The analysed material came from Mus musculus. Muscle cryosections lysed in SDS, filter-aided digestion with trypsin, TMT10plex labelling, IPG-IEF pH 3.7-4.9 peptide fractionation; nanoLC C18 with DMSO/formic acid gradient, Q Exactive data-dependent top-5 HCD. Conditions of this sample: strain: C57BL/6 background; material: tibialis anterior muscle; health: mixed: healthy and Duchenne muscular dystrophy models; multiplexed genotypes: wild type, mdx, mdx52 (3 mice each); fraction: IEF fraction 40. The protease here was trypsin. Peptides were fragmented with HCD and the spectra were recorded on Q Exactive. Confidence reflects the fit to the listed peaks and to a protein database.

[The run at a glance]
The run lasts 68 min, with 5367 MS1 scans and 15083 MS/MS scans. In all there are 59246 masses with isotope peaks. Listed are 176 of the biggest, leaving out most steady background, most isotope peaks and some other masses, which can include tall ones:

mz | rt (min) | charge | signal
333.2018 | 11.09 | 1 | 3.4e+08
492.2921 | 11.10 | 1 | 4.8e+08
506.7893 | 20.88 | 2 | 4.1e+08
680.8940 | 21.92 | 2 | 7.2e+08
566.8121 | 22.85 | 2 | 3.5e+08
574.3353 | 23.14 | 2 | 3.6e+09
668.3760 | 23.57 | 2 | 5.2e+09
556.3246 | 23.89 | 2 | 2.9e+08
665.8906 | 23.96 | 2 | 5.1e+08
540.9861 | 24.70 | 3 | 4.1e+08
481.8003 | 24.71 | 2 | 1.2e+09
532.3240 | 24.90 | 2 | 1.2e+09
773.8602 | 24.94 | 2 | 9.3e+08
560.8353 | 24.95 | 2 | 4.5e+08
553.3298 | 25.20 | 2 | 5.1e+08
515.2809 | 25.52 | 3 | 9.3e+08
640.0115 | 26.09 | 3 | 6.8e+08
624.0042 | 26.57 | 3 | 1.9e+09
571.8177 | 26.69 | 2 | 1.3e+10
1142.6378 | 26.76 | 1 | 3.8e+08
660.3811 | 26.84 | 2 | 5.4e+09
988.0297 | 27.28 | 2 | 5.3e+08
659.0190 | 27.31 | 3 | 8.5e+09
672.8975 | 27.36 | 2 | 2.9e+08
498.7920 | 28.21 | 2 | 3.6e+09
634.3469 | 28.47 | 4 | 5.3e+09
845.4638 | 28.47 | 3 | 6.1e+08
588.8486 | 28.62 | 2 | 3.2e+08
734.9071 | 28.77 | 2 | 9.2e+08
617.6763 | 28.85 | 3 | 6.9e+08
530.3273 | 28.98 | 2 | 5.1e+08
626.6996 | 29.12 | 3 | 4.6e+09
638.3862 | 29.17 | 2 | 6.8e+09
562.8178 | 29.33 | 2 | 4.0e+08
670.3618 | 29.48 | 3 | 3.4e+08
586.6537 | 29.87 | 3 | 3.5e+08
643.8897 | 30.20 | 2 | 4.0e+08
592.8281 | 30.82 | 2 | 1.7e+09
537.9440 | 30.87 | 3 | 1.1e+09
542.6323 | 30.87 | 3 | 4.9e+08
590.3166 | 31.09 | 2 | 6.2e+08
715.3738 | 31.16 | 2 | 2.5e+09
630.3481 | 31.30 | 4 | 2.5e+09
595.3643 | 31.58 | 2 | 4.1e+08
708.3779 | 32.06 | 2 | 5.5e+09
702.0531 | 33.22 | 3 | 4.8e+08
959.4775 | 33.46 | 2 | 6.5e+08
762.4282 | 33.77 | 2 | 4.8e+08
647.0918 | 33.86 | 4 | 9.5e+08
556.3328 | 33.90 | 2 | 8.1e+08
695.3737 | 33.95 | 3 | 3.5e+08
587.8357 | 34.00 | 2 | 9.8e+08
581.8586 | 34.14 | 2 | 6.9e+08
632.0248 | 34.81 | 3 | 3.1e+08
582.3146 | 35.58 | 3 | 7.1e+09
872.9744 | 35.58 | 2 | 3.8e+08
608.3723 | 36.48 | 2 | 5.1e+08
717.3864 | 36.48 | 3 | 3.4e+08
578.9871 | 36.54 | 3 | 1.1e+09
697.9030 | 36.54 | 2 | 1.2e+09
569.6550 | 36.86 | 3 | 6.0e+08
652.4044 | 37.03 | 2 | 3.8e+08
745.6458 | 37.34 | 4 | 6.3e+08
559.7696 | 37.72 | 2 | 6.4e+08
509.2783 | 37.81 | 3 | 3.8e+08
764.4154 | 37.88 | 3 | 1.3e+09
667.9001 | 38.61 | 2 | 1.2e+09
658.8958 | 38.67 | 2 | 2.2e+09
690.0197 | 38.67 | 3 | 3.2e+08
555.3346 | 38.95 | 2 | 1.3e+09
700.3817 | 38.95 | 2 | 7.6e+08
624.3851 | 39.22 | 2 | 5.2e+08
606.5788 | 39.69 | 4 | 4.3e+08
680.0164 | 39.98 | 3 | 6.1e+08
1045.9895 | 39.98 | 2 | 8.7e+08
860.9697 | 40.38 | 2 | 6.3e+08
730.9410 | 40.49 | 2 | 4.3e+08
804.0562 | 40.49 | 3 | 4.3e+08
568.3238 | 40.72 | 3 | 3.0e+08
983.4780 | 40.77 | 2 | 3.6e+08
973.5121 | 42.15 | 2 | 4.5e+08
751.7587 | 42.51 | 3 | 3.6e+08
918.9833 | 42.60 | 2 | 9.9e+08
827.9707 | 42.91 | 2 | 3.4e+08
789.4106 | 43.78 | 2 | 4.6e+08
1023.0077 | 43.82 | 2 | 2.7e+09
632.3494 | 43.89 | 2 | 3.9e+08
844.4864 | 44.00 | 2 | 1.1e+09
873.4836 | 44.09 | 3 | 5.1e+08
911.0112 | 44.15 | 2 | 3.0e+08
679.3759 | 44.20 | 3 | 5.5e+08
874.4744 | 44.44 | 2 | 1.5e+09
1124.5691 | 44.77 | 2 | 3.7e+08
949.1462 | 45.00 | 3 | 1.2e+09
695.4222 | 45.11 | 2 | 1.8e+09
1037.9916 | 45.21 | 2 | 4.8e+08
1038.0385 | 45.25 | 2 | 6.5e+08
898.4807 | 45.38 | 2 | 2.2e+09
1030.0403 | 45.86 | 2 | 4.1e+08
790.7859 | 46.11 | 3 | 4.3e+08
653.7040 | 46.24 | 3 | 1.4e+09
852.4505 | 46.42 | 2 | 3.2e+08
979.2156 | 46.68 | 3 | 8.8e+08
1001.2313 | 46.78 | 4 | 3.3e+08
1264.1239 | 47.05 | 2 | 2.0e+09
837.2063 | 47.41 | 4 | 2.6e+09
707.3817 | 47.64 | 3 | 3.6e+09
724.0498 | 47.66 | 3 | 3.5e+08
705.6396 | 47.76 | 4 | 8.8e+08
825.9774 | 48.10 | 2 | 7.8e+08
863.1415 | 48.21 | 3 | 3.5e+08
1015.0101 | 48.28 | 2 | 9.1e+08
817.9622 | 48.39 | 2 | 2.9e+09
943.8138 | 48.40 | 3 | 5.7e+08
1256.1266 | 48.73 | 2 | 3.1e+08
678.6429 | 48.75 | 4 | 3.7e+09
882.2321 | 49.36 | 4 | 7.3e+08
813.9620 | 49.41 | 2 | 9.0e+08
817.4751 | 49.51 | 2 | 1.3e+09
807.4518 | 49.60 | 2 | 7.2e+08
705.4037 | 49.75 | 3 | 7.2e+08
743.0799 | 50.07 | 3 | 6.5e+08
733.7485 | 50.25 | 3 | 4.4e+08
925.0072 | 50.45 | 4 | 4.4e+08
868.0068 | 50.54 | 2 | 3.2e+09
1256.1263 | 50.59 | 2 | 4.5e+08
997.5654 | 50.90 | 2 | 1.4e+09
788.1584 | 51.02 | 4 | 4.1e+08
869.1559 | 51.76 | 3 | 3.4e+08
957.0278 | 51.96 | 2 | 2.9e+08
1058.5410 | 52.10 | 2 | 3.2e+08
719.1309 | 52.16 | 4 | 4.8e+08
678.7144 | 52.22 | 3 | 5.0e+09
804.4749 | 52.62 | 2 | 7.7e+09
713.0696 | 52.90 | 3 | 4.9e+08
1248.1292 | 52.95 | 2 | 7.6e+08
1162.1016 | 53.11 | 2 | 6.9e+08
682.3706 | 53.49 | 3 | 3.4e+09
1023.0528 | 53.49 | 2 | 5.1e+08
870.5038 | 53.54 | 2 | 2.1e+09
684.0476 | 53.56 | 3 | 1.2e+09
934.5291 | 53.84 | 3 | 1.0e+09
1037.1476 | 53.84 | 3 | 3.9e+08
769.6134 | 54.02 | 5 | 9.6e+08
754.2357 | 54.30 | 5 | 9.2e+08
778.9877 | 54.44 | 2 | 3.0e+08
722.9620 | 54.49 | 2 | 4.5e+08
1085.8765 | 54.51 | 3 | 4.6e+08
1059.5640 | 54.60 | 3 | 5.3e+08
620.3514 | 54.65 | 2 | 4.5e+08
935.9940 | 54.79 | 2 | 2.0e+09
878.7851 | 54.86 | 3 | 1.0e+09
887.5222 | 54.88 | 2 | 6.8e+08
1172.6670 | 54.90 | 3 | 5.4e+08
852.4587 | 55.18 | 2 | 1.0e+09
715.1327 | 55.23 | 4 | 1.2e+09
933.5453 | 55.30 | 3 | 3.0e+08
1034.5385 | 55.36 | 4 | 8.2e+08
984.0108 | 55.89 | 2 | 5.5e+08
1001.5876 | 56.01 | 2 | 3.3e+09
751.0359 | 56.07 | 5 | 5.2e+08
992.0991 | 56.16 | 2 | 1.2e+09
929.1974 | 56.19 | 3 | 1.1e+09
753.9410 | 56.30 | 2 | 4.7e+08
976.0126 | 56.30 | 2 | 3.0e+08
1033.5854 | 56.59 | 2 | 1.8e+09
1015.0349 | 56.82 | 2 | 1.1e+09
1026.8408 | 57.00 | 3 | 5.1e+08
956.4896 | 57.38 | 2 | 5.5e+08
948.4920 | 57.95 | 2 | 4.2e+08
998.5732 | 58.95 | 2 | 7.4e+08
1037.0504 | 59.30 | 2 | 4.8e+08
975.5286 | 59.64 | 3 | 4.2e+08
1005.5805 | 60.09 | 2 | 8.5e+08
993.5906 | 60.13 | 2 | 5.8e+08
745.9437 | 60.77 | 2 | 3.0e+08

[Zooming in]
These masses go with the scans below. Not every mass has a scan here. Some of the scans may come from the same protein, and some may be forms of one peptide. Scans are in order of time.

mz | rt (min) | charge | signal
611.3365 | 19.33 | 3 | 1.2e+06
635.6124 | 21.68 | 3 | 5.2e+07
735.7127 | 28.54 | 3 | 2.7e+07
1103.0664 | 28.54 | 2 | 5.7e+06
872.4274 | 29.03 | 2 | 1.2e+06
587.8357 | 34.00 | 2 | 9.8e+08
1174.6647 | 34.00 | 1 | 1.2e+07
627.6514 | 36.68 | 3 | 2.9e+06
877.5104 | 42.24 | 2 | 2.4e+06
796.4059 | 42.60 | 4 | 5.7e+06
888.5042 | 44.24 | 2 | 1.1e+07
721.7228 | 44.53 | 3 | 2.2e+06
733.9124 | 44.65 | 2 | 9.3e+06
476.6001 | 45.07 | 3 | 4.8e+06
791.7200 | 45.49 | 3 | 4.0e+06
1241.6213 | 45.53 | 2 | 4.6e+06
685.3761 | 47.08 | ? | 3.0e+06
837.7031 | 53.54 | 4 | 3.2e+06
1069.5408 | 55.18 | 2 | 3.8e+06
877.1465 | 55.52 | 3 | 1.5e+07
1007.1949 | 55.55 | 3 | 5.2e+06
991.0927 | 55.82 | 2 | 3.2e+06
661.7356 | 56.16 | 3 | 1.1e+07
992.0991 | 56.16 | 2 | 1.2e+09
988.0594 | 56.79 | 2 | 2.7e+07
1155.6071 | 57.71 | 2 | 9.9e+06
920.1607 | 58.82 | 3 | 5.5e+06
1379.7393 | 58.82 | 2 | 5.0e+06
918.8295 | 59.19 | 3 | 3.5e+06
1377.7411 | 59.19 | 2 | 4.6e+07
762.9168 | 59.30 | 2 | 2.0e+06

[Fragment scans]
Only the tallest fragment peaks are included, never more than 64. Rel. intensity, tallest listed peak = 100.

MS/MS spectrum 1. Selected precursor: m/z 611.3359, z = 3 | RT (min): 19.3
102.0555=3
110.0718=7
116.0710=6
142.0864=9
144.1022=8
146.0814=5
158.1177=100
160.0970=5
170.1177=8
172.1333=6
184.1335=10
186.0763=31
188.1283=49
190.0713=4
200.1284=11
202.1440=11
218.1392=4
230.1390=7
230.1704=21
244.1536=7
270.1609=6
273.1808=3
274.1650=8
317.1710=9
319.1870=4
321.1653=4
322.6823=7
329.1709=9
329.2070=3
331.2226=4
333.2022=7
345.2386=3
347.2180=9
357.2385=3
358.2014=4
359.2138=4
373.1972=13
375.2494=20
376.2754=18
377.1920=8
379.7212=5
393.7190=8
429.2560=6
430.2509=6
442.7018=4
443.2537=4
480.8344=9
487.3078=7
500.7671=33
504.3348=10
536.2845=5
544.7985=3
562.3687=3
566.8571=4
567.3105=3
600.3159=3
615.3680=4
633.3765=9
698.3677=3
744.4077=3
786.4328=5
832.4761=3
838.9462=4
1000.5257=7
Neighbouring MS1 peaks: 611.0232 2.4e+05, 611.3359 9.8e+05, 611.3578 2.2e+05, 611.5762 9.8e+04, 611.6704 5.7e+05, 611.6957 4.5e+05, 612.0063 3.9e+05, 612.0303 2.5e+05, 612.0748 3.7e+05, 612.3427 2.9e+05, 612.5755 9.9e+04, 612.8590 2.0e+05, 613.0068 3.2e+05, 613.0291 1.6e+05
Top hit: [TMT6plex]-REEAAVDAQQ[Deamidated]QK[TMT6plex]
ID confidence: 98%
From: Plectin (Plec, Q9QXS1)
Matched peaks:
102.0555  imm. E
230.1704  cleaved tag
322.6823  b3^2
358.2014  b4^2
376.2754  y1
393.7190  b5^2
443.2537  b6^2
487.3078  y2-17
500.7671  b7^2
504.3348  y2
536.2845  b8^2
600.3159  b9^2
615.3680  y3-18
633.3765  y3
698.3677  b4-17
744.4077  y4-17
786.4328  b5
832.4761  y5
1000.5257  b7

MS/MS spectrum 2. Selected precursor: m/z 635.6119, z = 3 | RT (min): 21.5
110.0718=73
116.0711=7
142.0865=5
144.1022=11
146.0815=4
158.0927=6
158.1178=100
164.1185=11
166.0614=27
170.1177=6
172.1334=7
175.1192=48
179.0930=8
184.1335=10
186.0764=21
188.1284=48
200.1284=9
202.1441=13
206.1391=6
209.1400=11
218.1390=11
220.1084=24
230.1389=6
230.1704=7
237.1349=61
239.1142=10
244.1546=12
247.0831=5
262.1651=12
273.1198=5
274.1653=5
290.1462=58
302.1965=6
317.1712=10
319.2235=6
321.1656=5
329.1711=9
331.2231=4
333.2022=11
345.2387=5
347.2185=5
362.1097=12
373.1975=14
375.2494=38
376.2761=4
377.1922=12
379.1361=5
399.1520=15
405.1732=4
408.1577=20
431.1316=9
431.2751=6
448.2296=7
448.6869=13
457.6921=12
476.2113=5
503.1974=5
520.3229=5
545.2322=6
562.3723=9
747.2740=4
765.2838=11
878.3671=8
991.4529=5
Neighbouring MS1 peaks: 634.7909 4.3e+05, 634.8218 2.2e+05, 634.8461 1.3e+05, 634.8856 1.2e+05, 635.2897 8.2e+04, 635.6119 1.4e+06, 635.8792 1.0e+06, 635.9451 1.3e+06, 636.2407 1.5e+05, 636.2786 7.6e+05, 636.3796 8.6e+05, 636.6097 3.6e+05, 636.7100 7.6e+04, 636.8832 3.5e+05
Top hit: no peptide assigned

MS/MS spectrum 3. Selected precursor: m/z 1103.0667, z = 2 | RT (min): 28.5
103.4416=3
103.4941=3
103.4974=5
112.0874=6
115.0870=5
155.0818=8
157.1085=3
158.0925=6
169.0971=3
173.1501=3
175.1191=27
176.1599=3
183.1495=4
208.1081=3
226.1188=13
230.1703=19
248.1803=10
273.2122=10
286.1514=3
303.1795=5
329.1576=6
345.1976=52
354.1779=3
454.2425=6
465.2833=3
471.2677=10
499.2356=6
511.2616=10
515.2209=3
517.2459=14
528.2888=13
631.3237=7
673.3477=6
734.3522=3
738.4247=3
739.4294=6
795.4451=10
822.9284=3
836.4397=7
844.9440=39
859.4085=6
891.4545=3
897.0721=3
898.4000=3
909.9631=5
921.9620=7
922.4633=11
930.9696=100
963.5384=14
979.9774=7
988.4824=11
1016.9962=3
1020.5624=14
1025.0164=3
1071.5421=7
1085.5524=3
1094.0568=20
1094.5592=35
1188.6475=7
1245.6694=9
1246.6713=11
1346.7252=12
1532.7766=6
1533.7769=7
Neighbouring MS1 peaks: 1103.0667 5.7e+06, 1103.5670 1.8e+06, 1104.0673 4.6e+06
Top hit: [TMT6plex]-N[Deamidated]GDRGETGPAGPAGPIGPAGAR
ID confidence: 99%
From: Collagen alpha-1(I) chain (Col1a1, P11087)
Matched peaks:
112.0874  imm. R-17
155.0818  int. GP
157.1085  y1-18
158.0925  y1-17
169.0971  int. PA
175.1191  y1
226.1188  int. GPA
230.1703  cleaved tag
286.1514  y3-17
303.1795  y3
329.1576  int. GDR
345.1976  b1
454.2425  y5-17
471.2677  y5
499.2356  b3-18
511.2616  y6-17
517.2459  b3
528.2888  y6
673.3477  b4
734.3522  b14^2
738.4247  y8
795.4451  y9
836.4397  y19-17^2
844.9440  y19^2
859.4085  b6
921.9620  y21-18^2
922.4633  y21-17^2
930.9696  y21^2
963.5384  y11
1020.5624  y12
1094.0568  precursor-18^2
1094.5592  precursor-17^2
1188.6475  y14
1245.6694  y15
1246.6713  y15+i
1346.7252  y16
1532.7766  y18
1533.7769  y18+i

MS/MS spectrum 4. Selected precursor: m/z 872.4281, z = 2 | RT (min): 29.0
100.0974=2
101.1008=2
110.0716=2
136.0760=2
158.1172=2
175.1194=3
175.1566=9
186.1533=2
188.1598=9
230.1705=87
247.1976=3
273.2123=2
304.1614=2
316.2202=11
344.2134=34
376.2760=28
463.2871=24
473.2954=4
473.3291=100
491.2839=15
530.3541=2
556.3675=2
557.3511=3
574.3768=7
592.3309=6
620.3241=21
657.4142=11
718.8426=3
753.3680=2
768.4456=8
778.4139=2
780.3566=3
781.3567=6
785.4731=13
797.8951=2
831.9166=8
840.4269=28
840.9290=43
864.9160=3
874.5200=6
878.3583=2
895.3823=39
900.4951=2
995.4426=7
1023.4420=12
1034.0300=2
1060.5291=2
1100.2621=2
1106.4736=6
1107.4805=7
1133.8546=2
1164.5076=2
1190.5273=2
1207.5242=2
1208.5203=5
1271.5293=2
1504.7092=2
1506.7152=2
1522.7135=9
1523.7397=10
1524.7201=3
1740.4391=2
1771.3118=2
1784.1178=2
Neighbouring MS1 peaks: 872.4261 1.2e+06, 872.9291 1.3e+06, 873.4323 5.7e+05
Top hit: [TMT6plex]-NFEC[Carbamidomethyl]DQM[Oxidation]TPK[TMT6plex]
ID confidence: 99%
From: Myomesin-1 (Myom1, Q62234)
Matched peaks:
230.1705  cleaved tag
316.2202  a1
344.2134  b1
376.2760  y1
463.2871  a2
473.3291  y2
491.2839  b2
556.3675  y3-18
557.3511  y3-17
574.3768  y3
592.3309  a3
620.3241  b3
657.4142  y4-64
780.3566  b4
785.4731  y5-64
840.4269  precursor-64^2
840.9290  precursor-64^2+i
878.3583  b5-17
895.3823  b5
900.4951  y6-64
995.4426  a6
1023.4420  b6
1060.5291  y7-64
1106.4736  b7-64
1107.4805  b7-64+i
1207.5242  b8-64
1271.5293  b8

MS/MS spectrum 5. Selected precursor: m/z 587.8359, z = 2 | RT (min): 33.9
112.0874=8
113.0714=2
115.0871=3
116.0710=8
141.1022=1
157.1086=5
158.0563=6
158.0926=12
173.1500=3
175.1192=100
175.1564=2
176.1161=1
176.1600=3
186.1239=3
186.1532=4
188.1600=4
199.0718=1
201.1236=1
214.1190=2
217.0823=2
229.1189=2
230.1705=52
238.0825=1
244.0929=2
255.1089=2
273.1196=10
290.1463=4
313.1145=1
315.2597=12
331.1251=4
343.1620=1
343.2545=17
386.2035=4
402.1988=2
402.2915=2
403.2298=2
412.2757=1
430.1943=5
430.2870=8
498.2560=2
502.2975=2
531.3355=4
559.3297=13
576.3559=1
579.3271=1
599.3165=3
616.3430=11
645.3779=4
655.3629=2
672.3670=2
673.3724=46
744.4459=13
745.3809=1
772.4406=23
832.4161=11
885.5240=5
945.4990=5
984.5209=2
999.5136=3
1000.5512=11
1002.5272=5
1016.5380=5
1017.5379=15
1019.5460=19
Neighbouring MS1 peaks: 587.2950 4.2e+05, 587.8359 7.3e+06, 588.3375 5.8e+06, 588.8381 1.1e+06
Top hit: [TMT6plex]-LSENVIDR
ID confidence: 99%
From: MICOS complex subunit Mic19 (Chchd3, Q9CRB9)
Matched peaks:
112.0874  imm. R-17
157.1086  y1-18
158.0926  y1-17
175.1192  y1
186.1239  int. NV-28
199.0718  int. SE-18
201.1236  int. ID-28
214.1190  int. NV
217.0823  int. SE
229.1189  int. ID
230.1705  cleaved tag
244.0929  int. EN
273.1196  y2-17
290.1463  y2
313.1145  int. SEN-18
315.2597  a1
331.1251  int. SEN
343.1620  int. ENV
343.2545  b1
386.2035  y3-17
402.2915  a2
403.2298  y3
412.2757  b2-18
430.1943  int. SENV
430.2870  b2
502.2975  y4
531.3355  a3
559.3297  b3
579.3271  precursor-17^2
599.3165  y5-17
616.3430  y5
645.3779  a4
655.3629  b4-18
673.3724  b4
744.4459  a5
745.3809  y6
772.4406  b5
832.4161  y7
885.5240  b6
1000.5512  b7

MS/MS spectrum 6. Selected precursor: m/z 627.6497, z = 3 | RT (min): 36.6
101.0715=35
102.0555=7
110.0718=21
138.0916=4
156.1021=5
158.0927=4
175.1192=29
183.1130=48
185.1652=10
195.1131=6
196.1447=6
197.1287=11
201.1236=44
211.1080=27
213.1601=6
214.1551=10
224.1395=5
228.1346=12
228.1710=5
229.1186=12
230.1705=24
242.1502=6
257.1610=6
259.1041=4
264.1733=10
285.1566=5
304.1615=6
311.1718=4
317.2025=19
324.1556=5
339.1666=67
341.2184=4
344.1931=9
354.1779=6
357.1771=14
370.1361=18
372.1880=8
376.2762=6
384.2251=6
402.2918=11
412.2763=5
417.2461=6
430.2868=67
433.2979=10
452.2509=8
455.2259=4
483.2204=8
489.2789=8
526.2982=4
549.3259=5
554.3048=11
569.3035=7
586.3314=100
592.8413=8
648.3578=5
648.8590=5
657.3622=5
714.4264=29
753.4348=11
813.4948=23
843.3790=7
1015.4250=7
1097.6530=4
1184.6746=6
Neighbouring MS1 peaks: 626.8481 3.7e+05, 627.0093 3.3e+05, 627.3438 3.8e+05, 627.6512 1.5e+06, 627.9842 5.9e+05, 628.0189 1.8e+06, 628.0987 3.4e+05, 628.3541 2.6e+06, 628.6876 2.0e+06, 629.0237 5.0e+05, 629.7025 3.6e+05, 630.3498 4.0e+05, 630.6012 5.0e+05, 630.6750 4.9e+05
Top hit: [TMT6plex]-SIPPELGDC[Carbamidomethyl]EHLER
ID confidence: 99%
From: Leucine-rich repeat-containing protein 2 (Lrrc2, Q8VDB8)
Matched peaks:
102.0555  imm. E
110.0718  imm. H
158.0927  y1-17
175.1192  y1
230.1705  cleaved tag
304.1615  y2
317.2025  b1
324.1556  int. PPE
402.2918  a2
412.2763  b2-18
417.2461  y3
430.2868  b2
554.3048  y4
753.4348  b5
843.3790  y6
1015.4250  y8

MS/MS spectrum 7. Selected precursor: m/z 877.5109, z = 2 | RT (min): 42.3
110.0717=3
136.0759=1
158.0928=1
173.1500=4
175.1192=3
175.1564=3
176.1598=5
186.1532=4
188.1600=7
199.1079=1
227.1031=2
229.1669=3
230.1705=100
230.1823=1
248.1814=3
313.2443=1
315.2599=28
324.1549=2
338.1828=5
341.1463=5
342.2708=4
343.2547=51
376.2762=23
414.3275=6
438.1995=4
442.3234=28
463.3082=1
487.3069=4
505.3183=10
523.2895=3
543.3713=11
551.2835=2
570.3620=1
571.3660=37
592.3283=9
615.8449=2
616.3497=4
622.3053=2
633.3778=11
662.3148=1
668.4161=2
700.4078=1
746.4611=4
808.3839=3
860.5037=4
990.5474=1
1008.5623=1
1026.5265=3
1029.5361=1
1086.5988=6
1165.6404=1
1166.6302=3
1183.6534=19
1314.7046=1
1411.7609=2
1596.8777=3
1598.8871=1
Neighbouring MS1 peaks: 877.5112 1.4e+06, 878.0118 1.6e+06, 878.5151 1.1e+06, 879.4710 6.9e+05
Top hit: [TMT6plex]-IVEPPENIQEK[TMT6plex]
ID confidence: 99%
From: CCR4-NOT transcription complex subunit 1 (Cnot1, Q6ZQ08)
Matched peaks:
199.1079  int. EP-28
227.1031  int. EP
230.1705  cleaved tag
315.2599  a1
324.1549  int. EPP
341.1463  int. PEN
343.2547  b1
376.2762  y1
414.3275  a2
438.1995  int. PPEN
442.3234  b2
487.3069  y2-18
505.3183  y2
543.3713  a3
551.2835  int. PPENI
571.3660  b3
592.3283  y8^2
616.3497  y3-17
633.3778  y3
668.4161  b4
746.4611  y4
860.5037  y5
990.5474  b7-18
1008.5623  b7
1086.5988  y7
1165.6404  y8-18
1166.6302  y8-17
1183.6534  y8
1411.7609  y10

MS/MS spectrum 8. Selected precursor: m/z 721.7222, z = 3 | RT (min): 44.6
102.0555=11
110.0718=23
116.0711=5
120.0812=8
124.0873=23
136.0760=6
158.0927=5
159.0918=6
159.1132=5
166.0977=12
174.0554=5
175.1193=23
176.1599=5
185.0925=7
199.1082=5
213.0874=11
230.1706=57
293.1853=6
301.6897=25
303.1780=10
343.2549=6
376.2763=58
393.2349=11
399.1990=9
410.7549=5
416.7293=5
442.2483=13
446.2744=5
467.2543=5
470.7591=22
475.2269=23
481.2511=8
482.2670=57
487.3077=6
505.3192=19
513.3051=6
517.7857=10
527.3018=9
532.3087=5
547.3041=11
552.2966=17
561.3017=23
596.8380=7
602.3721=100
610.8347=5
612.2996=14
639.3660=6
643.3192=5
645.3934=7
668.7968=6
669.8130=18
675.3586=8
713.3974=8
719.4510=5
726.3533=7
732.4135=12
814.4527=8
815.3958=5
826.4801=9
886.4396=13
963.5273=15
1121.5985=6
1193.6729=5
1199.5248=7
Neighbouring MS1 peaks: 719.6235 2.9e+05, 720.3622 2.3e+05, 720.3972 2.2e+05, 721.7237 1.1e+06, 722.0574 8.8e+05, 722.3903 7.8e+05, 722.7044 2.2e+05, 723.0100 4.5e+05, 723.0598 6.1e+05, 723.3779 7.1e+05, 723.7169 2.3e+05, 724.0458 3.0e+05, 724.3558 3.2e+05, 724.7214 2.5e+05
Top hit: [TMT6plex]-RYLWDASVEPDPEK[TMT6plex]
ID confidence: 98%
From: NADH dehydrogenase [ubiquinone] 1 beta subcomplex subunit 7 (Ndufb7, Q9CR61)
Matched peaks:
102.0555  imm. E
136.0760  imm. Y
159.0918  imm. W
185.0925  int. PD-28
213.0874  int. PD
230.1706  cleaved tag
301.6897  y3^2
376.2763  y1
482.2670  b5^2
487.3077  y2-18
505.3192  y2
517.7857  b6^2
532.3087  b2-17
552.2966  b7-18^2
561.3017  b7^2
602.3721  y3
610.8347  b8^2
645.3934  b3-17
675.3586  b9^2
814.4527  y5
963.5273  b5
1121.5985  b7

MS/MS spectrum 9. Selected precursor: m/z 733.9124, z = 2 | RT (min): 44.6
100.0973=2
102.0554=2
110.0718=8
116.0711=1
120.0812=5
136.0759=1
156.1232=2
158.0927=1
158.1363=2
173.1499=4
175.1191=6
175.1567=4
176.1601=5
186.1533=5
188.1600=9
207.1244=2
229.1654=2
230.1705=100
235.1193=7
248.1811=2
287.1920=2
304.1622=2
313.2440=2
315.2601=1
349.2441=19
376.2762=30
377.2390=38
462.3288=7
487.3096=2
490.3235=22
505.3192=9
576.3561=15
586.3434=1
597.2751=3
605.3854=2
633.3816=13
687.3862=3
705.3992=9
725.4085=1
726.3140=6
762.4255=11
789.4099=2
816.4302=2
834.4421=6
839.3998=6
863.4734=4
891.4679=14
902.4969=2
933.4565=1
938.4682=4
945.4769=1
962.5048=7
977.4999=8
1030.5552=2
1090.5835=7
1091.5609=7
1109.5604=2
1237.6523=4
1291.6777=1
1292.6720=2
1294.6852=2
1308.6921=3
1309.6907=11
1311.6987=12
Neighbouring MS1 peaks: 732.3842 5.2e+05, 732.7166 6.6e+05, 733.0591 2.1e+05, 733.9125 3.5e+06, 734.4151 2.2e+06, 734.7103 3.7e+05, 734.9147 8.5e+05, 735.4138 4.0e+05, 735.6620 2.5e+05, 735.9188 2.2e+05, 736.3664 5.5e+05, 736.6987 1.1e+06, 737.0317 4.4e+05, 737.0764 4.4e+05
Top hit: [TMT6plex]-FLE[Methyl]EEAEK[TMT6plex]
ID confidence: 90%
From: Plectin (Plec, Q9QXS1)
Matched peaks:
102.0554  imm. E
120.0812  imm. F
230.1705  cleaved tag
349.2441  a1
376.2762  y1
377.2390  b1
462.3288  a2
487.3096  y2-18
490.3235  b2
505.3192  y2
576.3561  y3
605.3854  a3
633.3816  b3
687.3862  y4-18
705.3992  y4
762.4255  b4
816.4302  y5-18
834.4421  y5
863.4734  a5
891.4679  b5
962.5048  b6
977.4999  y6
1090.5835  y7

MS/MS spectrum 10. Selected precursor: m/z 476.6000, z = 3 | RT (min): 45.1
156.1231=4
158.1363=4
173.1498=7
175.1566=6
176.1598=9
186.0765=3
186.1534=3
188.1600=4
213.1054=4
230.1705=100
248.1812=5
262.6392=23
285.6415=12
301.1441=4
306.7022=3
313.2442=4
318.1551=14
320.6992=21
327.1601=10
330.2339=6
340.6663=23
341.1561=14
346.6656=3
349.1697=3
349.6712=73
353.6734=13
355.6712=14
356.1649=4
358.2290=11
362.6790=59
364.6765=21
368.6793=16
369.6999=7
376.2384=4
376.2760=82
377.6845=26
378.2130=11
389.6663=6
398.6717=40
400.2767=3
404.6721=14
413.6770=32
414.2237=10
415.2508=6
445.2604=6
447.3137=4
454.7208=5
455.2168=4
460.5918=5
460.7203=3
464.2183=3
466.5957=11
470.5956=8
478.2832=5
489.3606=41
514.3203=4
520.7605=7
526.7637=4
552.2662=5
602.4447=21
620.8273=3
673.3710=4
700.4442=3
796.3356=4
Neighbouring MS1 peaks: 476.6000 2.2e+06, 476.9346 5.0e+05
Top hit: [TMT6plex]-QSVEDILK[TMT6plex] and a calcium ion in place of two protons (+37.947 Da), position not fixed by the fragments
ID confidence: 90%
From: Phosphoglucomutase-1 (Pgm1, Q9D0F9)
Matched peaks:
230.1705  cleaved tag
330.2339  a1
358.2290  b1
369.6999  y4-17^2
376.2760  y1
378.2130  y4^2
445.2604  b2
470.5956  precursor-18^3
489.3606  y2
602.4447  y3
673.3710  b4

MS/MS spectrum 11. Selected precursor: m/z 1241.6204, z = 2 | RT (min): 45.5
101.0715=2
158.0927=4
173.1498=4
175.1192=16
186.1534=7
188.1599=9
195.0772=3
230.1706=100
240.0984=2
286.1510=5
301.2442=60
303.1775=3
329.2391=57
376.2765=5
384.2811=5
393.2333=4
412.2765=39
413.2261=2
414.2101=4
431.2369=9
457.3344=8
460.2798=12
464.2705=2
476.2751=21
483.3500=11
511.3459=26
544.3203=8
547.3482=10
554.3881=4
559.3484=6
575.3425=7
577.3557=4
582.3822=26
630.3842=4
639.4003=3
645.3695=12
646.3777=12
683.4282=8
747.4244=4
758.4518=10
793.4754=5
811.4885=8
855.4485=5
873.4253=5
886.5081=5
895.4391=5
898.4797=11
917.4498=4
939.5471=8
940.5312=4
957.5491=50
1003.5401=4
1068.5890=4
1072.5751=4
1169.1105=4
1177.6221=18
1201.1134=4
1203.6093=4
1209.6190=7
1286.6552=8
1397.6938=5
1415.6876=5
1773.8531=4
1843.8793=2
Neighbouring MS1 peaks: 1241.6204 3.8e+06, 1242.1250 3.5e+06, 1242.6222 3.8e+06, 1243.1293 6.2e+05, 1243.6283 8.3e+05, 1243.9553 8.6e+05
Top hit: [TMT6plex]-VM[Oxidation]VATQQEM[Oxidation]MDAQLTLQQR
ID confidence: 95%
From: NADH dehydrogenase [ubiquinone] 1 beta subcomplex subunit 7 (Ndufb7, Q9CR61)
Matched peaks:
101.0715  imm. Q
158.0927  y1-17
175.1192  y1
230.1706  cleaved tag
286.1510  y2-17
301.2442  a1
303.1775  y2
329.2391  b1
412.2765  b2-64
413.2261  y3-18
414.2101  y3-17
431.2369  y3
476.2751  b2
511.3459  b3-64
544.3203  y4
547.3482  a3
575.3425  b3
582.3822  b4-64
645.3695  y5
646.3777  b4
683.4282  b5-64
747.4244  b5
758.4518  y6
811.4885  b6-64
886.5081  y7
939.5471  y8-18
940.5312  y8-17
957.5491  y8
1003.5401  b7
1068.5890  b8-64
1072.5751  y9
1203.6093  y10
1209.6190  precursor-64^2
1286.6552  y11-64
1415.6876  y12-64

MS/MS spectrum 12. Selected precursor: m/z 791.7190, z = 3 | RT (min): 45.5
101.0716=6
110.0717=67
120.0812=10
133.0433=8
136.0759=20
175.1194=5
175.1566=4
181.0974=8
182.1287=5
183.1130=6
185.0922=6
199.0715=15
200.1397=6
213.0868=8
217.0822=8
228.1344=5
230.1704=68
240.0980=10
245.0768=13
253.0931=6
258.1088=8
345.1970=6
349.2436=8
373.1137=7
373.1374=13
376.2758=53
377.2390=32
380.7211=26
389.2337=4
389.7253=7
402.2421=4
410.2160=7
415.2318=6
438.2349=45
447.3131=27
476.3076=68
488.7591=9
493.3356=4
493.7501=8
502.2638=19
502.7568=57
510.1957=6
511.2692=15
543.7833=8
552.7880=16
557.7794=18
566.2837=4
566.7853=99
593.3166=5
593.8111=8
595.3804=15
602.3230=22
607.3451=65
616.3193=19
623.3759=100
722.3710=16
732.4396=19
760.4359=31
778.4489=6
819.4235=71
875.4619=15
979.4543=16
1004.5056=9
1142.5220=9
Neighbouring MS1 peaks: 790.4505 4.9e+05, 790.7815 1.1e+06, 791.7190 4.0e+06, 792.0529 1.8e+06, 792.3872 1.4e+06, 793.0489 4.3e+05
Top hit: [TMT6plex]-FVFHN[Deamidated]EQVYC[Carbamidomethyl]PDC[Carbamidomethyl]AK[TMT6plex]
ID confidence: 99%
From: Four and a half LIM domains protein 1 (Fhl1, P97447)
Matched peaks:
101.0716  imm. Q
110.0717  imm. H
120.0812  imm. F
133.0433  imm. C(cam)
136.0759  imm. Y
185.0922  int. PD-28
200.1397  int. QV-28
213.0868  int. PD
217.0822  int. N[Deamidated]E-28
228.1344  int. QV
230.1704  cleaved tag
240.0980  int. EQ-18
245.0768  int. N[Deamidated]E
253.0931  int. HN[Deamidated]
258.1088  int. EQ
349.2436  a1
373.1374  int. N[Deamidated]EQ
376.2758  y1
377.2390  b1
380.7211  b4^2
410.2160  y5^2
438.2349  b5^2
447.3131  y2
476.3076  b2
493.7501  b6-18^2
502.7568  b6^2
510.1957  int. HN[Deamidated]EQ
557.7794  b7-18^2
566.7853  b7^2
595.3804  a3
607.3451  y3
616.3193  b8^2
623.3759  b3
722.3710  y4
732.4396  a4
760.4359  b4
819.4235  y5
875.4619  b5
979.4543  y6
1004.5056  b6
1142.5220  y7

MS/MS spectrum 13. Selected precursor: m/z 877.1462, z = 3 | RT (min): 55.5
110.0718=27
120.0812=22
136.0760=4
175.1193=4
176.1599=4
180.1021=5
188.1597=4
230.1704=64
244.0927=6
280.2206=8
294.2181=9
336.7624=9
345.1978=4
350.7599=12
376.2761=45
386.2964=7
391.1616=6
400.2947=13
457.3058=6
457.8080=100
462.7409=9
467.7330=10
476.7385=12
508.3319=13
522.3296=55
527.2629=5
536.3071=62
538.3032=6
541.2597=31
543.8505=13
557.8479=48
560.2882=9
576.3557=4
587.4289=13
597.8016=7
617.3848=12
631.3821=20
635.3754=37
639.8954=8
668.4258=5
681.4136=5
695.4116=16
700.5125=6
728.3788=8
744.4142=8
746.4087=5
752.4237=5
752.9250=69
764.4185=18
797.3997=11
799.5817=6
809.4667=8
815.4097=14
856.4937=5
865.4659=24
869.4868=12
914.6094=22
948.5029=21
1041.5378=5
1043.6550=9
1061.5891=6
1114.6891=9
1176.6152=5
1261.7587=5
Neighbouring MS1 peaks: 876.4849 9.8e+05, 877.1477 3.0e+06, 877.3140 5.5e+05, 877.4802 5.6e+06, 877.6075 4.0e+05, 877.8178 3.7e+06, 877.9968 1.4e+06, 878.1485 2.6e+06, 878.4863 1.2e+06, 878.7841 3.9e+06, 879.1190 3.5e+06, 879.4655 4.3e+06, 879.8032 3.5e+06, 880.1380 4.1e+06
Top hit: [TMT6plex]-K[TMT6plex]LVDEAFQDLM[Oxidation]TEVC[Carbamidomethyl]K[TMT6plex]
ID confidence: 99%
From: Myomesin-1 (Myom1, Q62234)
Matched peaks:
120.0812  imm. F
230.1704  cleaved tag
244.0927  int. QD
294.2181  b1^2
350.7599  b2^2
376.2761  y1
391.1616  int. FQD
400.2947  b3^2
457.8080  b4^2
522.3296  b5^2
536.3071  y2
557.8479  b6^2
587.4289  b1
631.3821  b7^2
635.3754  y3
695.4116  b8^2
700.5125  b2
744.4142  b9-17^2
746.4087  y4-18
752.9250  b9^2
764.4185  y4
799.5817  b3
809.4667  b10^2
865.4659  y5
914.6094  b4
948.5029  y6-64
1043.6550  b5
1061.5891  y7-64
1114.6891  b6
1176.6152  y8-64
1261.7587  b7

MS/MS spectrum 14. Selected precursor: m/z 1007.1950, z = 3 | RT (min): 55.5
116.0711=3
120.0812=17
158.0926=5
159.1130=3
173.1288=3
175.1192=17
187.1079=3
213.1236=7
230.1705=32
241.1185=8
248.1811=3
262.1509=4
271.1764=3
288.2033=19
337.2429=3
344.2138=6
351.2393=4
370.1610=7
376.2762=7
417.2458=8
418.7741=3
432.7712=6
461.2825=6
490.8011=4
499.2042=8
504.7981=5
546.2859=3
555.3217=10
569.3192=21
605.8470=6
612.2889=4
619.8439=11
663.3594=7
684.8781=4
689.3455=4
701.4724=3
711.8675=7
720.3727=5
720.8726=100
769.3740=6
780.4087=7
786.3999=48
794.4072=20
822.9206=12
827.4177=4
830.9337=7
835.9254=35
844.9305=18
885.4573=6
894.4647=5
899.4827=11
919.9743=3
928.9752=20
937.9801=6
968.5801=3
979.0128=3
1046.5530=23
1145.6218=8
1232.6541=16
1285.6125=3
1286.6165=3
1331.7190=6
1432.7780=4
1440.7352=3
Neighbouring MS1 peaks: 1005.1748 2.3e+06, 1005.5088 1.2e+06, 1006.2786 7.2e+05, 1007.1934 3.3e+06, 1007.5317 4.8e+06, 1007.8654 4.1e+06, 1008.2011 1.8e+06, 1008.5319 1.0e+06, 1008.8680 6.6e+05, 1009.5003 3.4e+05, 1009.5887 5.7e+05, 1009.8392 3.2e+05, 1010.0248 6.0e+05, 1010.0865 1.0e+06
Top hit: [TMT6plex]-NK[TMT6plex]YGSETSDFTVSVFIPE[Methyl]EELR
ID confidence: 80%
Other possibilities: [TMT6plex]-NK[TMT6plex]YGSETSDFTVSVFIPEE[Methyl]ELR (prob. 5%)
From: Myomesin-1 (Myom1, Q62234)
Matched peaks (top candidate):
120.0812  imm. F
158.0926  y1-17
159.1130  int. VS-28
175.1192  y1
187.1079  int. VS
213.1236  int. PE[Methyl]-28
230.1705  cleaved tag
241.1185  int. PE[Methyl]
271.1764  y2-17
288.2033  y2
344.2138  b1
351.2393  b2^2
370.1610  int. PE[Methyl]E
417.2458  y3
432.7712  b3^2
461.2825  b4^2
499.2042  int. PE[Methyl]EE
504.7981  b5^2
546.2859  y4
569.3192  b6^2
612.2889  int. PE[Methyl]EEL
619.8439  b7^2
663.3594  b8^2
689.3455  y5
701.4724  b2
711.8675  b9-18^2
720.8726  b9^2
769.3740  y6-17
786.3999  y6
794.4072  b10^2
835.9254  b11-18^2
844.9305  b11^2
885.4573  b12-18^2
894.4647  b12^2
899.4827  y7
928.9752  b13-18^2
937.9801  b13^2
1046.5530  y8
1145.6218  y9
1232.6541  y10
1331.7190  y11
1432.7780  y12
1440.7352  b9

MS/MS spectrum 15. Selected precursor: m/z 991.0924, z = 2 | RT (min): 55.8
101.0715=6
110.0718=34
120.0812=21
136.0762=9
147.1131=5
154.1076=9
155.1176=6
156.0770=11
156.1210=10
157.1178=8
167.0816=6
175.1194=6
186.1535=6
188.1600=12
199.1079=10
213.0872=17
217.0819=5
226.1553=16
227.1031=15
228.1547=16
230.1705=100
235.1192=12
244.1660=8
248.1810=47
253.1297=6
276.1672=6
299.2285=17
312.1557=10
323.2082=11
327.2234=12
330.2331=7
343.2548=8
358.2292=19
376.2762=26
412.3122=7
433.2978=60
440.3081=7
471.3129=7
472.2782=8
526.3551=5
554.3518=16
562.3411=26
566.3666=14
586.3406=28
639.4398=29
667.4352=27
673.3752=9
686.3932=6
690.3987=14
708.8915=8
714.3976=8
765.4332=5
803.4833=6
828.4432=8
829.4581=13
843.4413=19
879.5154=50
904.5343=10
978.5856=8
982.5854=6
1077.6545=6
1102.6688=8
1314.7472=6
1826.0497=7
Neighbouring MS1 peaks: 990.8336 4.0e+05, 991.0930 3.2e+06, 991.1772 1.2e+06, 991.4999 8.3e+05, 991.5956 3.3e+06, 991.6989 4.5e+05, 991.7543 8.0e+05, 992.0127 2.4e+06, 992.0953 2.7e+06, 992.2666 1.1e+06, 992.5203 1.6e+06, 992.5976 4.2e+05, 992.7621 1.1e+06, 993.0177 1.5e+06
Top hit: ARVLGGLPDVVTIQEGK[TMT6plex]
ID confidence: 90%
From: Myomesin-1 (Myom1, Q62234)
Matched peaks:
101.0715  imm. Q
230.1705  cleaved tag
312.1557  int. PDV
376.2762  y1
433.2978  y2
562.3411  y3
667.4352  b7
673.3752  y4-17
690.3987  y4
803.4833  y5
879.5154  b9
904.5343  y6
978.5856  b10
982.5854  precursor-17^2
1077.6545  b11
1102.6688  y8
1314.7472  y10

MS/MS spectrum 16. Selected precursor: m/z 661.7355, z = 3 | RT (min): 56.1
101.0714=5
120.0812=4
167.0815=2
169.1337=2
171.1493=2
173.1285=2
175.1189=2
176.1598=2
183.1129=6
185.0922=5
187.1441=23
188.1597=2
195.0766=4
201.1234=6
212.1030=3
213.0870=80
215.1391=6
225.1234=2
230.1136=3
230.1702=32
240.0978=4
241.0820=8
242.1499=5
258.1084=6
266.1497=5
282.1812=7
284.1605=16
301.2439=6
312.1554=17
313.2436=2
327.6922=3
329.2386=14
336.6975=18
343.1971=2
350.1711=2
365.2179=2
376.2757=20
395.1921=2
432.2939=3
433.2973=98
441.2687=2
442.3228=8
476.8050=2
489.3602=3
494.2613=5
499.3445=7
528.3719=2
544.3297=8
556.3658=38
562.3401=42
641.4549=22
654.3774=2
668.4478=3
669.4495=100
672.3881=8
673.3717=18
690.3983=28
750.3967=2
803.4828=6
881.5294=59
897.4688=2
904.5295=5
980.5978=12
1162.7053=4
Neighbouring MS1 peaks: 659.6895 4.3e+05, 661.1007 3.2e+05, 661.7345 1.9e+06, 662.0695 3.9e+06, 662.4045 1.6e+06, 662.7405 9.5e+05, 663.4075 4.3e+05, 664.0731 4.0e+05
Compared with scan 15, this peptide measures about 2.01 Da heavier. Recurring here: scan 15's y1, y2, y3, y4, y5 and y6. Moved by the same mass: that scan's b7 to 669.4495 (b5 here), b9 to 881.5294 (b7 here), b10 to 980.5978 (b8 here).
Top hit: [TMT6plex]-VLGGLPDVVTIQEGK[TMT6plex]
ID confidence: 99%
From: Myomesin-1 (Myom1, Q62234)
Matched peaks:
101.0714  imm. Q
173.1285  int. VT-28
183.1129  int. VT-18
185.0922  int. PD-28
187.1441  int. TI-28
201.1234  int. VT
213.0870  int. PD
215.1391  int. TI
230.1136  int. QE-28
230.1702  cleaved tag
240.0978  int. QE-18
242.1499  int. IQ
258.1084  int. QE
301.2439  a1
312.1554  int. PDV
329.2386  b1
336.6975  y4-18^2
343.1971  int. TIQ
376.2757  y1
433.2973  y2
442.3228  b2
499.3445  b3
528.3719  a4
544.3297  y3-18
556.3658  b4
562.3401  y3
641.4549  a5
669.4495  b5
672.3881  y4-18
673.3717  y4-17
690.3983  y4
803.4828  y5
881.5294  b7
904.5295  y6
980.5978  b8
1162.7053  b10-18

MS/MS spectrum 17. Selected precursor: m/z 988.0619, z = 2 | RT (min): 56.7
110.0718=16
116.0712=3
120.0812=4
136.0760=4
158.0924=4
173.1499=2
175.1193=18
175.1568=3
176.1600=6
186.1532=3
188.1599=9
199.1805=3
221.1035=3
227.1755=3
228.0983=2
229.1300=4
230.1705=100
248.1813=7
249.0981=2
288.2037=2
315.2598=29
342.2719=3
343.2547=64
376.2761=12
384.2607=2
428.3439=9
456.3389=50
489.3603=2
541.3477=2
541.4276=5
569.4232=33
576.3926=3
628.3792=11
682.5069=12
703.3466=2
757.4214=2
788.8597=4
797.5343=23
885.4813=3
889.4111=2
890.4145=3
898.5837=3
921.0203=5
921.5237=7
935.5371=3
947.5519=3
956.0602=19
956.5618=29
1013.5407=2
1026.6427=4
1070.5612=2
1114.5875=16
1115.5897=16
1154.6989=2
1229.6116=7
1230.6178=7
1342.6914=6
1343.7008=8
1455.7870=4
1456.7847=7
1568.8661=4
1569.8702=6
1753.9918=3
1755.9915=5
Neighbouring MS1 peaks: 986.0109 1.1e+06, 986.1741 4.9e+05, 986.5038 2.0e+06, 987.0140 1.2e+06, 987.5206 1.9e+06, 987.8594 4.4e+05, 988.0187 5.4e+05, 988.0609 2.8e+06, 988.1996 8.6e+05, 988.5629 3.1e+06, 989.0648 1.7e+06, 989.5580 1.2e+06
Top hit: [TMT6plex]-LLLLDTQQESGM[Oxidation]LLR
ID confidence: 99%
From: Pre-rRNA-processing protein TSR1 homolog (Tsr1, Q5SWD9)
Matched peaks:
158.0924  y1-17
175.1193  y1
199.1805  int. LL-28
227.1755  int. LL
230.1705  cleaved tag
288.2037  y2
315.2598  a1
343.2547  b1
384.2607  y3-17
428.3439  a2
456.3389  b2
541.3477  y5-64
541.4276  a3
569.4232  b3
628.3792  y6-64
682.5069  b4
757.4214  y7-64
797.5343  b5
885.4813  y8-64
898.5837  b6
956.0602  precursor-64^2
956.5618  precursor-64^2+i
1013.5407  y9-64
1026.6427  b7
1114.5875  y10-64
1115.5897  y10-64+i
1154.6989  b8
1229.6116  y11-64
1230.6178  y11-64+i
1342.6914  y12-64
1343.7008  y12-64+i
1455.7870  y13-64
1456.7847  y13-64+i
1568.8661  y14-64
1569.8702  y14-64+i

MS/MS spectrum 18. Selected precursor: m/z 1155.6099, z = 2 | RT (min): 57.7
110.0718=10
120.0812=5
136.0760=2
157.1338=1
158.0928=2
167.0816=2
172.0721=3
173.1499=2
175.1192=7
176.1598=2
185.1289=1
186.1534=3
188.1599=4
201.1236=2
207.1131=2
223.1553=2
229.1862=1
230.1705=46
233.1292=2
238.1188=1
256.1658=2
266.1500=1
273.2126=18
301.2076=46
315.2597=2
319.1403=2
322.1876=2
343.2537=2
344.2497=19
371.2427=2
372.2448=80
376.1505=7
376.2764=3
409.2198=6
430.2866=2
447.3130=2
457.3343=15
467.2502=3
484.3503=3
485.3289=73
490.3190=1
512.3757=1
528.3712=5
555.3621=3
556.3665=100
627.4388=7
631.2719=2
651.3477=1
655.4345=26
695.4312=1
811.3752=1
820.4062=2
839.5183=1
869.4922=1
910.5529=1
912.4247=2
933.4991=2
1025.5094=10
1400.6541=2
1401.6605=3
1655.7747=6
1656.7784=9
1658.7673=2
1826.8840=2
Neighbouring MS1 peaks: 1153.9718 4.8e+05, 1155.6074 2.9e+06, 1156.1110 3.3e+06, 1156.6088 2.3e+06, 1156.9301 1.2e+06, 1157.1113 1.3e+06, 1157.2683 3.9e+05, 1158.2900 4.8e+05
Top hit: [TMT6plex]-AAIAVPSAPYDITC[Carbamidomethyl]LESFR
ID confidence: 99%
From: a variant or close relative of Myomesin-1 (Myom1, Q62234)
Matched peaks:
120.0812  imm. F
136.0760  imm. Y
157.1338  int. AI-28
158.0928  y1-17
175.1192  y1
185.1289  int. AI
230.1705  cleaved tag
256.1658  int. AIA
273.2126  a1
301.2076  b1
322.1876  y2
344.2497  a2
372.2448  b2
376.1505  int. PYD
409.2198  y3
457.3343  a3
485.3289  b3
528.3712  a4
556.3665  b4
627.4388  a5
631.2719  int. PSAPYD
651.3477  y5
655.4345  b5
811.3752  y6
839.5183  b7
910.5529  b8
912.4247  y7
1025.5094  y8
1400.6541  y11
1401.6605  y11+i
1655.7747  y14
1656.7784  y14+i

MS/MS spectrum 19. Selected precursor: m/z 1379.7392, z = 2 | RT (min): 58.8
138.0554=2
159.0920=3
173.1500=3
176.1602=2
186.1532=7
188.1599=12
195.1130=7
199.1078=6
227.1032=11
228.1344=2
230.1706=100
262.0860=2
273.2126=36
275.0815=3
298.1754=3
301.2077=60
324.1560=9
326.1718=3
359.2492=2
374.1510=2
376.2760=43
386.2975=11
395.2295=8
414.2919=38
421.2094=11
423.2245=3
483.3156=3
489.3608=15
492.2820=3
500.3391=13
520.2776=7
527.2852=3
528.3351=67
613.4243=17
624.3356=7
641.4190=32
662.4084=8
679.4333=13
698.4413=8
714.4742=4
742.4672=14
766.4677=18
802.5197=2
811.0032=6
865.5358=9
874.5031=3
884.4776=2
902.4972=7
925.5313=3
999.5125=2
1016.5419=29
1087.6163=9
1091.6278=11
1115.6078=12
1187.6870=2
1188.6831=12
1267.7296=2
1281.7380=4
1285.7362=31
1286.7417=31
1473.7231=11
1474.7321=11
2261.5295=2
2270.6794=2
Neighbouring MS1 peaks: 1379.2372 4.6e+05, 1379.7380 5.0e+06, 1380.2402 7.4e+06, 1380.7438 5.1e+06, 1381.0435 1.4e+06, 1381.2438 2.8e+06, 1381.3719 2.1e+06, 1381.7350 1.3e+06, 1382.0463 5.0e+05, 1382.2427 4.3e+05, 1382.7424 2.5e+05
Top hit: [TMT6plex]-ALNLTC[Carbamidomethyl]NVWGDPPPEVSW[Trp->Kynurenin]LK[TMT6plex]
ID confidence: 90%
From: Myomesin-1 (Myom1, Q62234)
Matched peaks:
159.0920  imm. W
195.1130  int. PP
199.1078  int. PE-28
227.1032  int. PE
228.1344  int. LN
230.1706  cleaved tag
262.0860  int. TC[Carbamidomethyl]
273.2126  a1
275.0815  int. C[Carbamidomethyl]N
301.2077  b1
324.1560  int. PPE
326.1718  int. PEV
359.2492  y1-17
374.1510  int. C[Carbamidomethyl]NV
376.2760  y1
386.2975  a2
414.2919  b2
421.2094  int. PPPE
423.2245  int. PPEV
489.3608  y2
500.3391  a3
520.2776  int. PPPEV
528.3351  b3
613.4243  a4
641.4190  b4
662.4084  y3-17
679.4333  y3
714.4742  a5
742.4672  b5
766.4677  y4
865.5358  y5
874.5031  a6
902.4972  b6
999.5125  b7-17
1016.5419  b7
1087.6163  a8
1091.6278  y7
1115.6078  b8
1188.6831  y8
1267.7296  y9-18
1285.7362  y9
1286.7417  y9+i

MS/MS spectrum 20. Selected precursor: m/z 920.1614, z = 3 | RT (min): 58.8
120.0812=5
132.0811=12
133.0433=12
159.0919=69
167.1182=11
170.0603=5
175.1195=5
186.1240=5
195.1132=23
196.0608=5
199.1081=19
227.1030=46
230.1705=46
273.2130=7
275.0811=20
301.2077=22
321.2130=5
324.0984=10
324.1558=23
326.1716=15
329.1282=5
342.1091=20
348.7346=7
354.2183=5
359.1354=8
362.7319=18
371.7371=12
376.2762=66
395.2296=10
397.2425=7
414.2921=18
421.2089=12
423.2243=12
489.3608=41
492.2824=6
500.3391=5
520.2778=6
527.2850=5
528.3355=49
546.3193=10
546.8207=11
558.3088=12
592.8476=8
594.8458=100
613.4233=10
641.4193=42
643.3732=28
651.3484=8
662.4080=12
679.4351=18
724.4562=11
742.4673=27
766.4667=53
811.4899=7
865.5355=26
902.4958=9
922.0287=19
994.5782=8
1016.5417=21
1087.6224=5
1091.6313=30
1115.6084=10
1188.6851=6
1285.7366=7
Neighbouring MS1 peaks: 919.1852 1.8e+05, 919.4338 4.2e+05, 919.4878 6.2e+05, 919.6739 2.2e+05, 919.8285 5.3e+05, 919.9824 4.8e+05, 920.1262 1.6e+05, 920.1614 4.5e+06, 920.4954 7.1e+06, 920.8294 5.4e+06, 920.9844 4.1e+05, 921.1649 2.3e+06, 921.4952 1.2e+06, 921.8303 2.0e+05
The same neutral mass as scan 19, in a different charge state and at about the same time. Recurring here: that scan's y1, y2, y3, y4, y5, y7, y8 and y9.
Top hit: [TMT6plex]-ALNLTC[Carbamidomethyl]NVWGDPPPEVSW[Trp->Kynurenin]LK[TMT6plex]
ID confidence: 90%
From: Myomesin-1 (Myom1, Q62234)
Matched peaks:
133.0433  imm. C(cam)
159.0919  imm. W
167.1182  int. PP-28
195.1132  int. PP
199.1081  int. PE-28
227.1030  int. PE
230.1705  cleaved tag
273.2130  a1
275.0811  int. C[Carbamidomethyl]N
301.2077  b1
324.1558  int. PPE
326.1716  int. PEV
359.1354  int. WGD
376.2762  y1
414.2921  b2
421.2089  int. PPPE
423.2243  int. PPEV
489.3608  y2
500.3391  a3
520.2778  int. PPPEV
528.3355  b3
546.3193  y7^2
546.8207  y7^2+i
594.8458  y8^2
613.4233  a4
641.4193  b4
643.3732  y9^2
662.4080  y3-17
679.4351  y3
724.4562  b5-18
742.4673  b5
766.4667  y4
865.5355  y5
902.4958  b6
994.5782  y6
1016.5417  b7
1091.6313  y7
1115.6084  b8
1188.6851  y8
1285.7366  y9

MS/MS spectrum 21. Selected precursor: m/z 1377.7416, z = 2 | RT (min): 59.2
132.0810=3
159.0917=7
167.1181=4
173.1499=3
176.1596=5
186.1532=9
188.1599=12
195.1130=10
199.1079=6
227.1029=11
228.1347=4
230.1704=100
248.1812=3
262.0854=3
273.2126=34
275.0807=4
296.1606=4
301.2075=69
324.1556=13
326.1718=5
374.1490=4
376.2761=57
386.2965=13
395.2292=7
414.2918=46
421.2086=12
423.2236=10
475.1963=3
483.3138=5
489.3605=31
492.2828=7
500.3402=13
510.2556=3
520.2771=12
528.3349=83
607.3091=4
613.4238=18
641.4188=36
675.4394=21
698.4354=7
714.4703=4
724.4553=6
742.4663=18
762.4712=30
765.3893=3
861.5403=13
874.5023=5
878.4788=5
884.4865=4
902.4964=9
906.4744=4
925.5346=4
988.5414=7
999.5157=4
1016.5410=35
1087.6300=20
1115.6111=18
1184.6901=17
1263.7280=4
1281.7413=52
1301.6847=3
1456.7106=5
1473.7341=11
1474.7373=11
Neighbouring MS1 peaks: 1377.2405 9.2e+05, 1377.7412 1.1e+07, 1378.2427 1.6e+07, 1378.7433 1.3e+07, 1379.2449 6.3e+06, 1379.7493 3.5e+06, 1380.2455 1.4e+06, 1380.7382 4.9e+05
Compared with scan 20, this peptide measures about 3.99 Da lighter. The peaks in common include that scan's b3, b4, b5, b6, b7, b8, y1 and y2. Moved by the same mass: that scan's y3 to 675.4394, y4 to 762.4712, y5 to 861.5403, y7 to 1087.6300, y8 to 1184.6901.
Top hit: [TMT6plex]-ALNLTC[Carbamidomethyl]NVWGDPPPEVSWLK[TMT6plex]
ID confidence: 99%
From: Myomesin-1 (Myom1, Q62234)
Matched peaks:
159.0917  imm. W
167.1181  int. PP-28
195.1130  int. PP
199.1079  int. PE-28
227.1029  int. PE
228.1347  int. LN
230.1704  cleaved tag
262.0854  int. TC[Carbamidomethyl]
273.2126  a1
275.0807  int. C[Carbamidomethyl]N
301.2075  b1
324.1556  int. PPE
326.1718  int. PEV
374.1490  int. C[Carbamidomethyl]NV
376.2761  y1
386.2965  a2
414.2918  b2
421.2086  int. PPPE
423.2236  int. PPEV
475.1963  int. TC[Carbamidomethyl]NV
489.3605  y2
500.3402  a3
510.2556  int. PPEVS
520.2771  int. PPPEV
528.3349  b3
607.3091  int. PPPEVS
613.4238  a4
641.4188  b4
675.4394  y3
714.4703  a5
724.4553  b5-18
742.4663  b5
762.4712  y4
861.5403  y5
874.5023  a6
884.4865  b6-18
902.4964  b6
988.5414  a7
999.5157  b7-17
1016.5410  b7
1087.6300  y7
1115.6111  b8
1184.6901  y8
1263.7280  y9-18
1281.7413  y9
1301.6847  b9
1456.7106  b11-17
1473.7341  b11
1474.7373  b11+i

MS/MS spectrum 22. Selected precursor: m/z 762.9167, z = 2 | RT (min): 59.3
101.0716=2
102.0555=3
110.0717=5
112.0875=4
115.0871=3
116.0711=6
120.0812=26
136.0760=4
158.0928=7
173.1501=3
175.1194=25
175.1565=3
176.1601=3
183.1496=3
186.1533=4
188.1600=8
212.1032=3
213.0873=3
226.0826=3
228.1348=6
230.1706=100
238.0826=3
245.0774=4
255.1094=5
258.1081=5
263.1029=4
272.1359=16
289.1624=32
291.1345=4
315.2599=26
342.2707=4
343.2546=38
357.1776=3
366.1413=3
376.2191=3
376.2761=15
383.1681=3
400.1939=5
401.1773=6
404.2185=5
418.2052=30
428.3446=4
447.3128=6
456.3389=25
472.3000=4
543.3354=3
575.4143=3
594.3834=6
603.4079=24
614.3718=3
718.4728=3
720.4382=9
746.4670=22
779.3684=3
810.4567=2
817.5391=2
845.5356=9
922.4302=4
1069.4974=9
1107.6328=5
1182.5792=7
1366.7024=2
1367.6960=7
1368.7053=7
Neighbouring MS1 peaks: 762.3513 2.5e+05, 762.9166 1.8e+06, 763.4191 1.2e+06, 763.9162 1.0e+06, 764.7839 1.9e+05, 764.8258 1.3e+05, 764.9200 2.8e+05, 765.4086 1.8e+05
Top hit: [TMT6plex]-ILFE[Methyl]VFDENR
ID confidence: 85%
From: E3 ubiquitin-protein ligase NEDD4 (Nedd4, P46935) (or a close relative)
Matched peaks:
102.0555  imm. E
112.0875  imm. R-17
120.0812  imm. F
158.0928  y1-17
175.1194  y1
230.1706  cleaved tag
245.0774  int. DE
263.1029  int. FD
272.1359  y2-17
289.1624  y2
291.1345  int. FE[Methyl]
315.2599  a1
343.2546  b1
400.1939  y3-18
401.1773  y3-17
404.2185  int. LFE[Methyl]
418.2052  y3
428.3446  a2
456.3389  b2
575.4143  a3
603.4079  b3
718.4728  a4
746.4670  b4
779.3684  y6
817.5391  a5
845.5356  b5
922.4302  y7
1069.4974  y8
1107.6328  b7
1182.5792  y9

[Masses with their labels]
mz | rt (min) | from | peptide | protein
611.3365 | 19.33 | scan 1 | [TMT6plex]-REEAAVDAQQ[Deamidated]QK[TMT6plex] | Plec
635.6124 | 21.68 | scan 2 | unknown | -
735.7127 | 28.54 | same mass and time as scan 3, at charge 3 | [TMT6plex]-N[Deamidated]GDRGETGPAGPAGPIGPAGAR | Col1a1
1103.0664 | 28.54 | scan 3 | [TMT6plex]-N[Deamidated]GDRGETGPAGPAGPIGPAGAR | Col1a1
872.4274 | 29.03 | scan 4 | [TMT6plex]-NFEC[Carbamidomethyl]DQM[Oxidation]TPK[TMT6plex] | Myom1
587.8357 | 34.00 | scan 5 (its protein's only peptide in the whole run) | [TMT6plex]-LSENVIDR | Chchd3 (rests on one peptide)
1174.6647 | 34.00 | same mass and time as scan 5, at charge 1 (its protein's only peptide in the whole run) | [TMT6plex]-LSENVIDR | Chchd3 (rests on one peptide)
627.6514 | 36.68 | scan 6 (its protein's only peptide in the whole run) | [TMT6plex]-SIPPELGDC[Carbamidomethyl]EHLER | Lrrc2 (rests on one peptide)
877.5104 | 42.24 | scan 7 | [TMT6plex]-IVEPPENIQEK[TMT6plex] | Cnot1
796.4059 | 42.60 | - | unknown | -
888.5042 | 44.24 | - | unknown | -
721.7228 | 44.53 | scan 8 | [TMT6plex]-RYLWDASVEPDPEK[TMT6plex] | Ndufb7
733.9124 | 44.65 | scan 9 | [TMT6plex]-FLE[Methyl]EEAEK[TMT6plex] | Plec
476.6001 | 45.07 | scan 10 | [TMT6plex]-QSVEDILK[TMT6plex], carrying a calcium ion in place of two protons (+37.947 Da) at an undetermined site | Pgm1
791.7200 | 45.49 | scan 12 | [TMT6plex]-FVFHN[Deamidated]EQVYC[Carbamidomethyl]PDC[Carbamidomethyl]AK[TMT6plex] | Fhl1
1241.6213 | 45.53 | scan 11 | [TMT6plex]-VM[Oxidation]VATQQEM[Oxidation]MDAQLTLQQR | Ndufb7
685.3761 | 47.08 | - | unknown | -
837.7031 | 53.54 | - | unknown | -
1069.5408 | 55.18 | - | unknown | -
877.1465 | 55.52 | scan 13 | [TMT6plex]-K[TMT6plex]LVDEAFQDLM[Oxidation]TEVC[Carbamidomethyl]K[TMT6plex] | Myom1
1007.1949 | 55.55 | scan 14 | [TMT6plex]-NK[TMT6plex]YGSETSDFTVSVFIPE[Methyl]EELR (site uncertain) | Myom1
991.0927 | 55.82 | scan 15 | ARVLGGLPDVVTIQEGK[TMT6plex] | Myom1
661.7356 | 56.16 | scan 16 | [TMT6plex]-VLGGLPDVVTIQEGK[TMT6plex] | Myom1
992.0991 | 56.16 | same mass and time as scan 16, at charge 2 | [TMT6plex]-VLGGLPDVVTIQEGK[TMT6plex] | Myom1
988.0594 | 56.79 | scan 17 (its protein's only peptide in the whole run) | [TMT6plex]-LLLLDTQQESGM[Oxidation]LLR | Tsr1 (rests on one peptide)
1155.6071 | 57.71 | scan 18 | [TMT6plex]-AAIAVPSAPYDITC[Carbamidomethyl]LESFR | a variant or close relative of Myom1
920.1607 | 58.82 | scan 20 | [TMT6plex]-ALNLTC[Carbamidomethyl]NVWGDPPPEVSW[Trp->Kynurenin]LK[TMT6plex] | Myom1
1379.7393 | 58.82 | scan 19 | [TMT6plex]-ALNLTC[Carbamidomethyl]NVWGDPPPEVSW[Trp->Kynurenin]LK[TMT6plex] | Myom1
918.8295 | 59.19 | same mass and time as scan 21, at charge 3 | [TMT6plex]-ALNLTC[Carbamidomethyl]NVWGDPPPEVSWLK[TMT6plex] | Myom1
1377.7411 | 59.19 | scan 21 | [TMT6plex]-ALNLTC[Carbamidomethyl]NVWGDPPPEVSWLK[TMT6plex] | Myom1
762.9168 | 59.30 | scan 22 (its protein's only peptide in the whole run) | [TMT6plex]-ILFE[Methyl]VFDENR | Nedd4 (or a close relative) (rests on one peptide)

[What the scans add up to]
- Scans 1 and 9: 2 peptides of Plectin (Plec, Q9QXS1). These scans cover residues 1549-1560 and 2410-2417 of its 4691 residues.
- Scans 4, 13, 14, 15, 16, 18, 19, 20 and 21: 7 peptides of Myomesin-1 (Myom1, Q62234) or of its close relatives.
- Scans 8 and 11: 2 peptides of NADH dehydrogenase [ubiquinone] 1 beta subcomplex subunit 7 (Ndufb7, Q9CR61). These scans cover residues 8-21 and 38-56 of its 137 residues.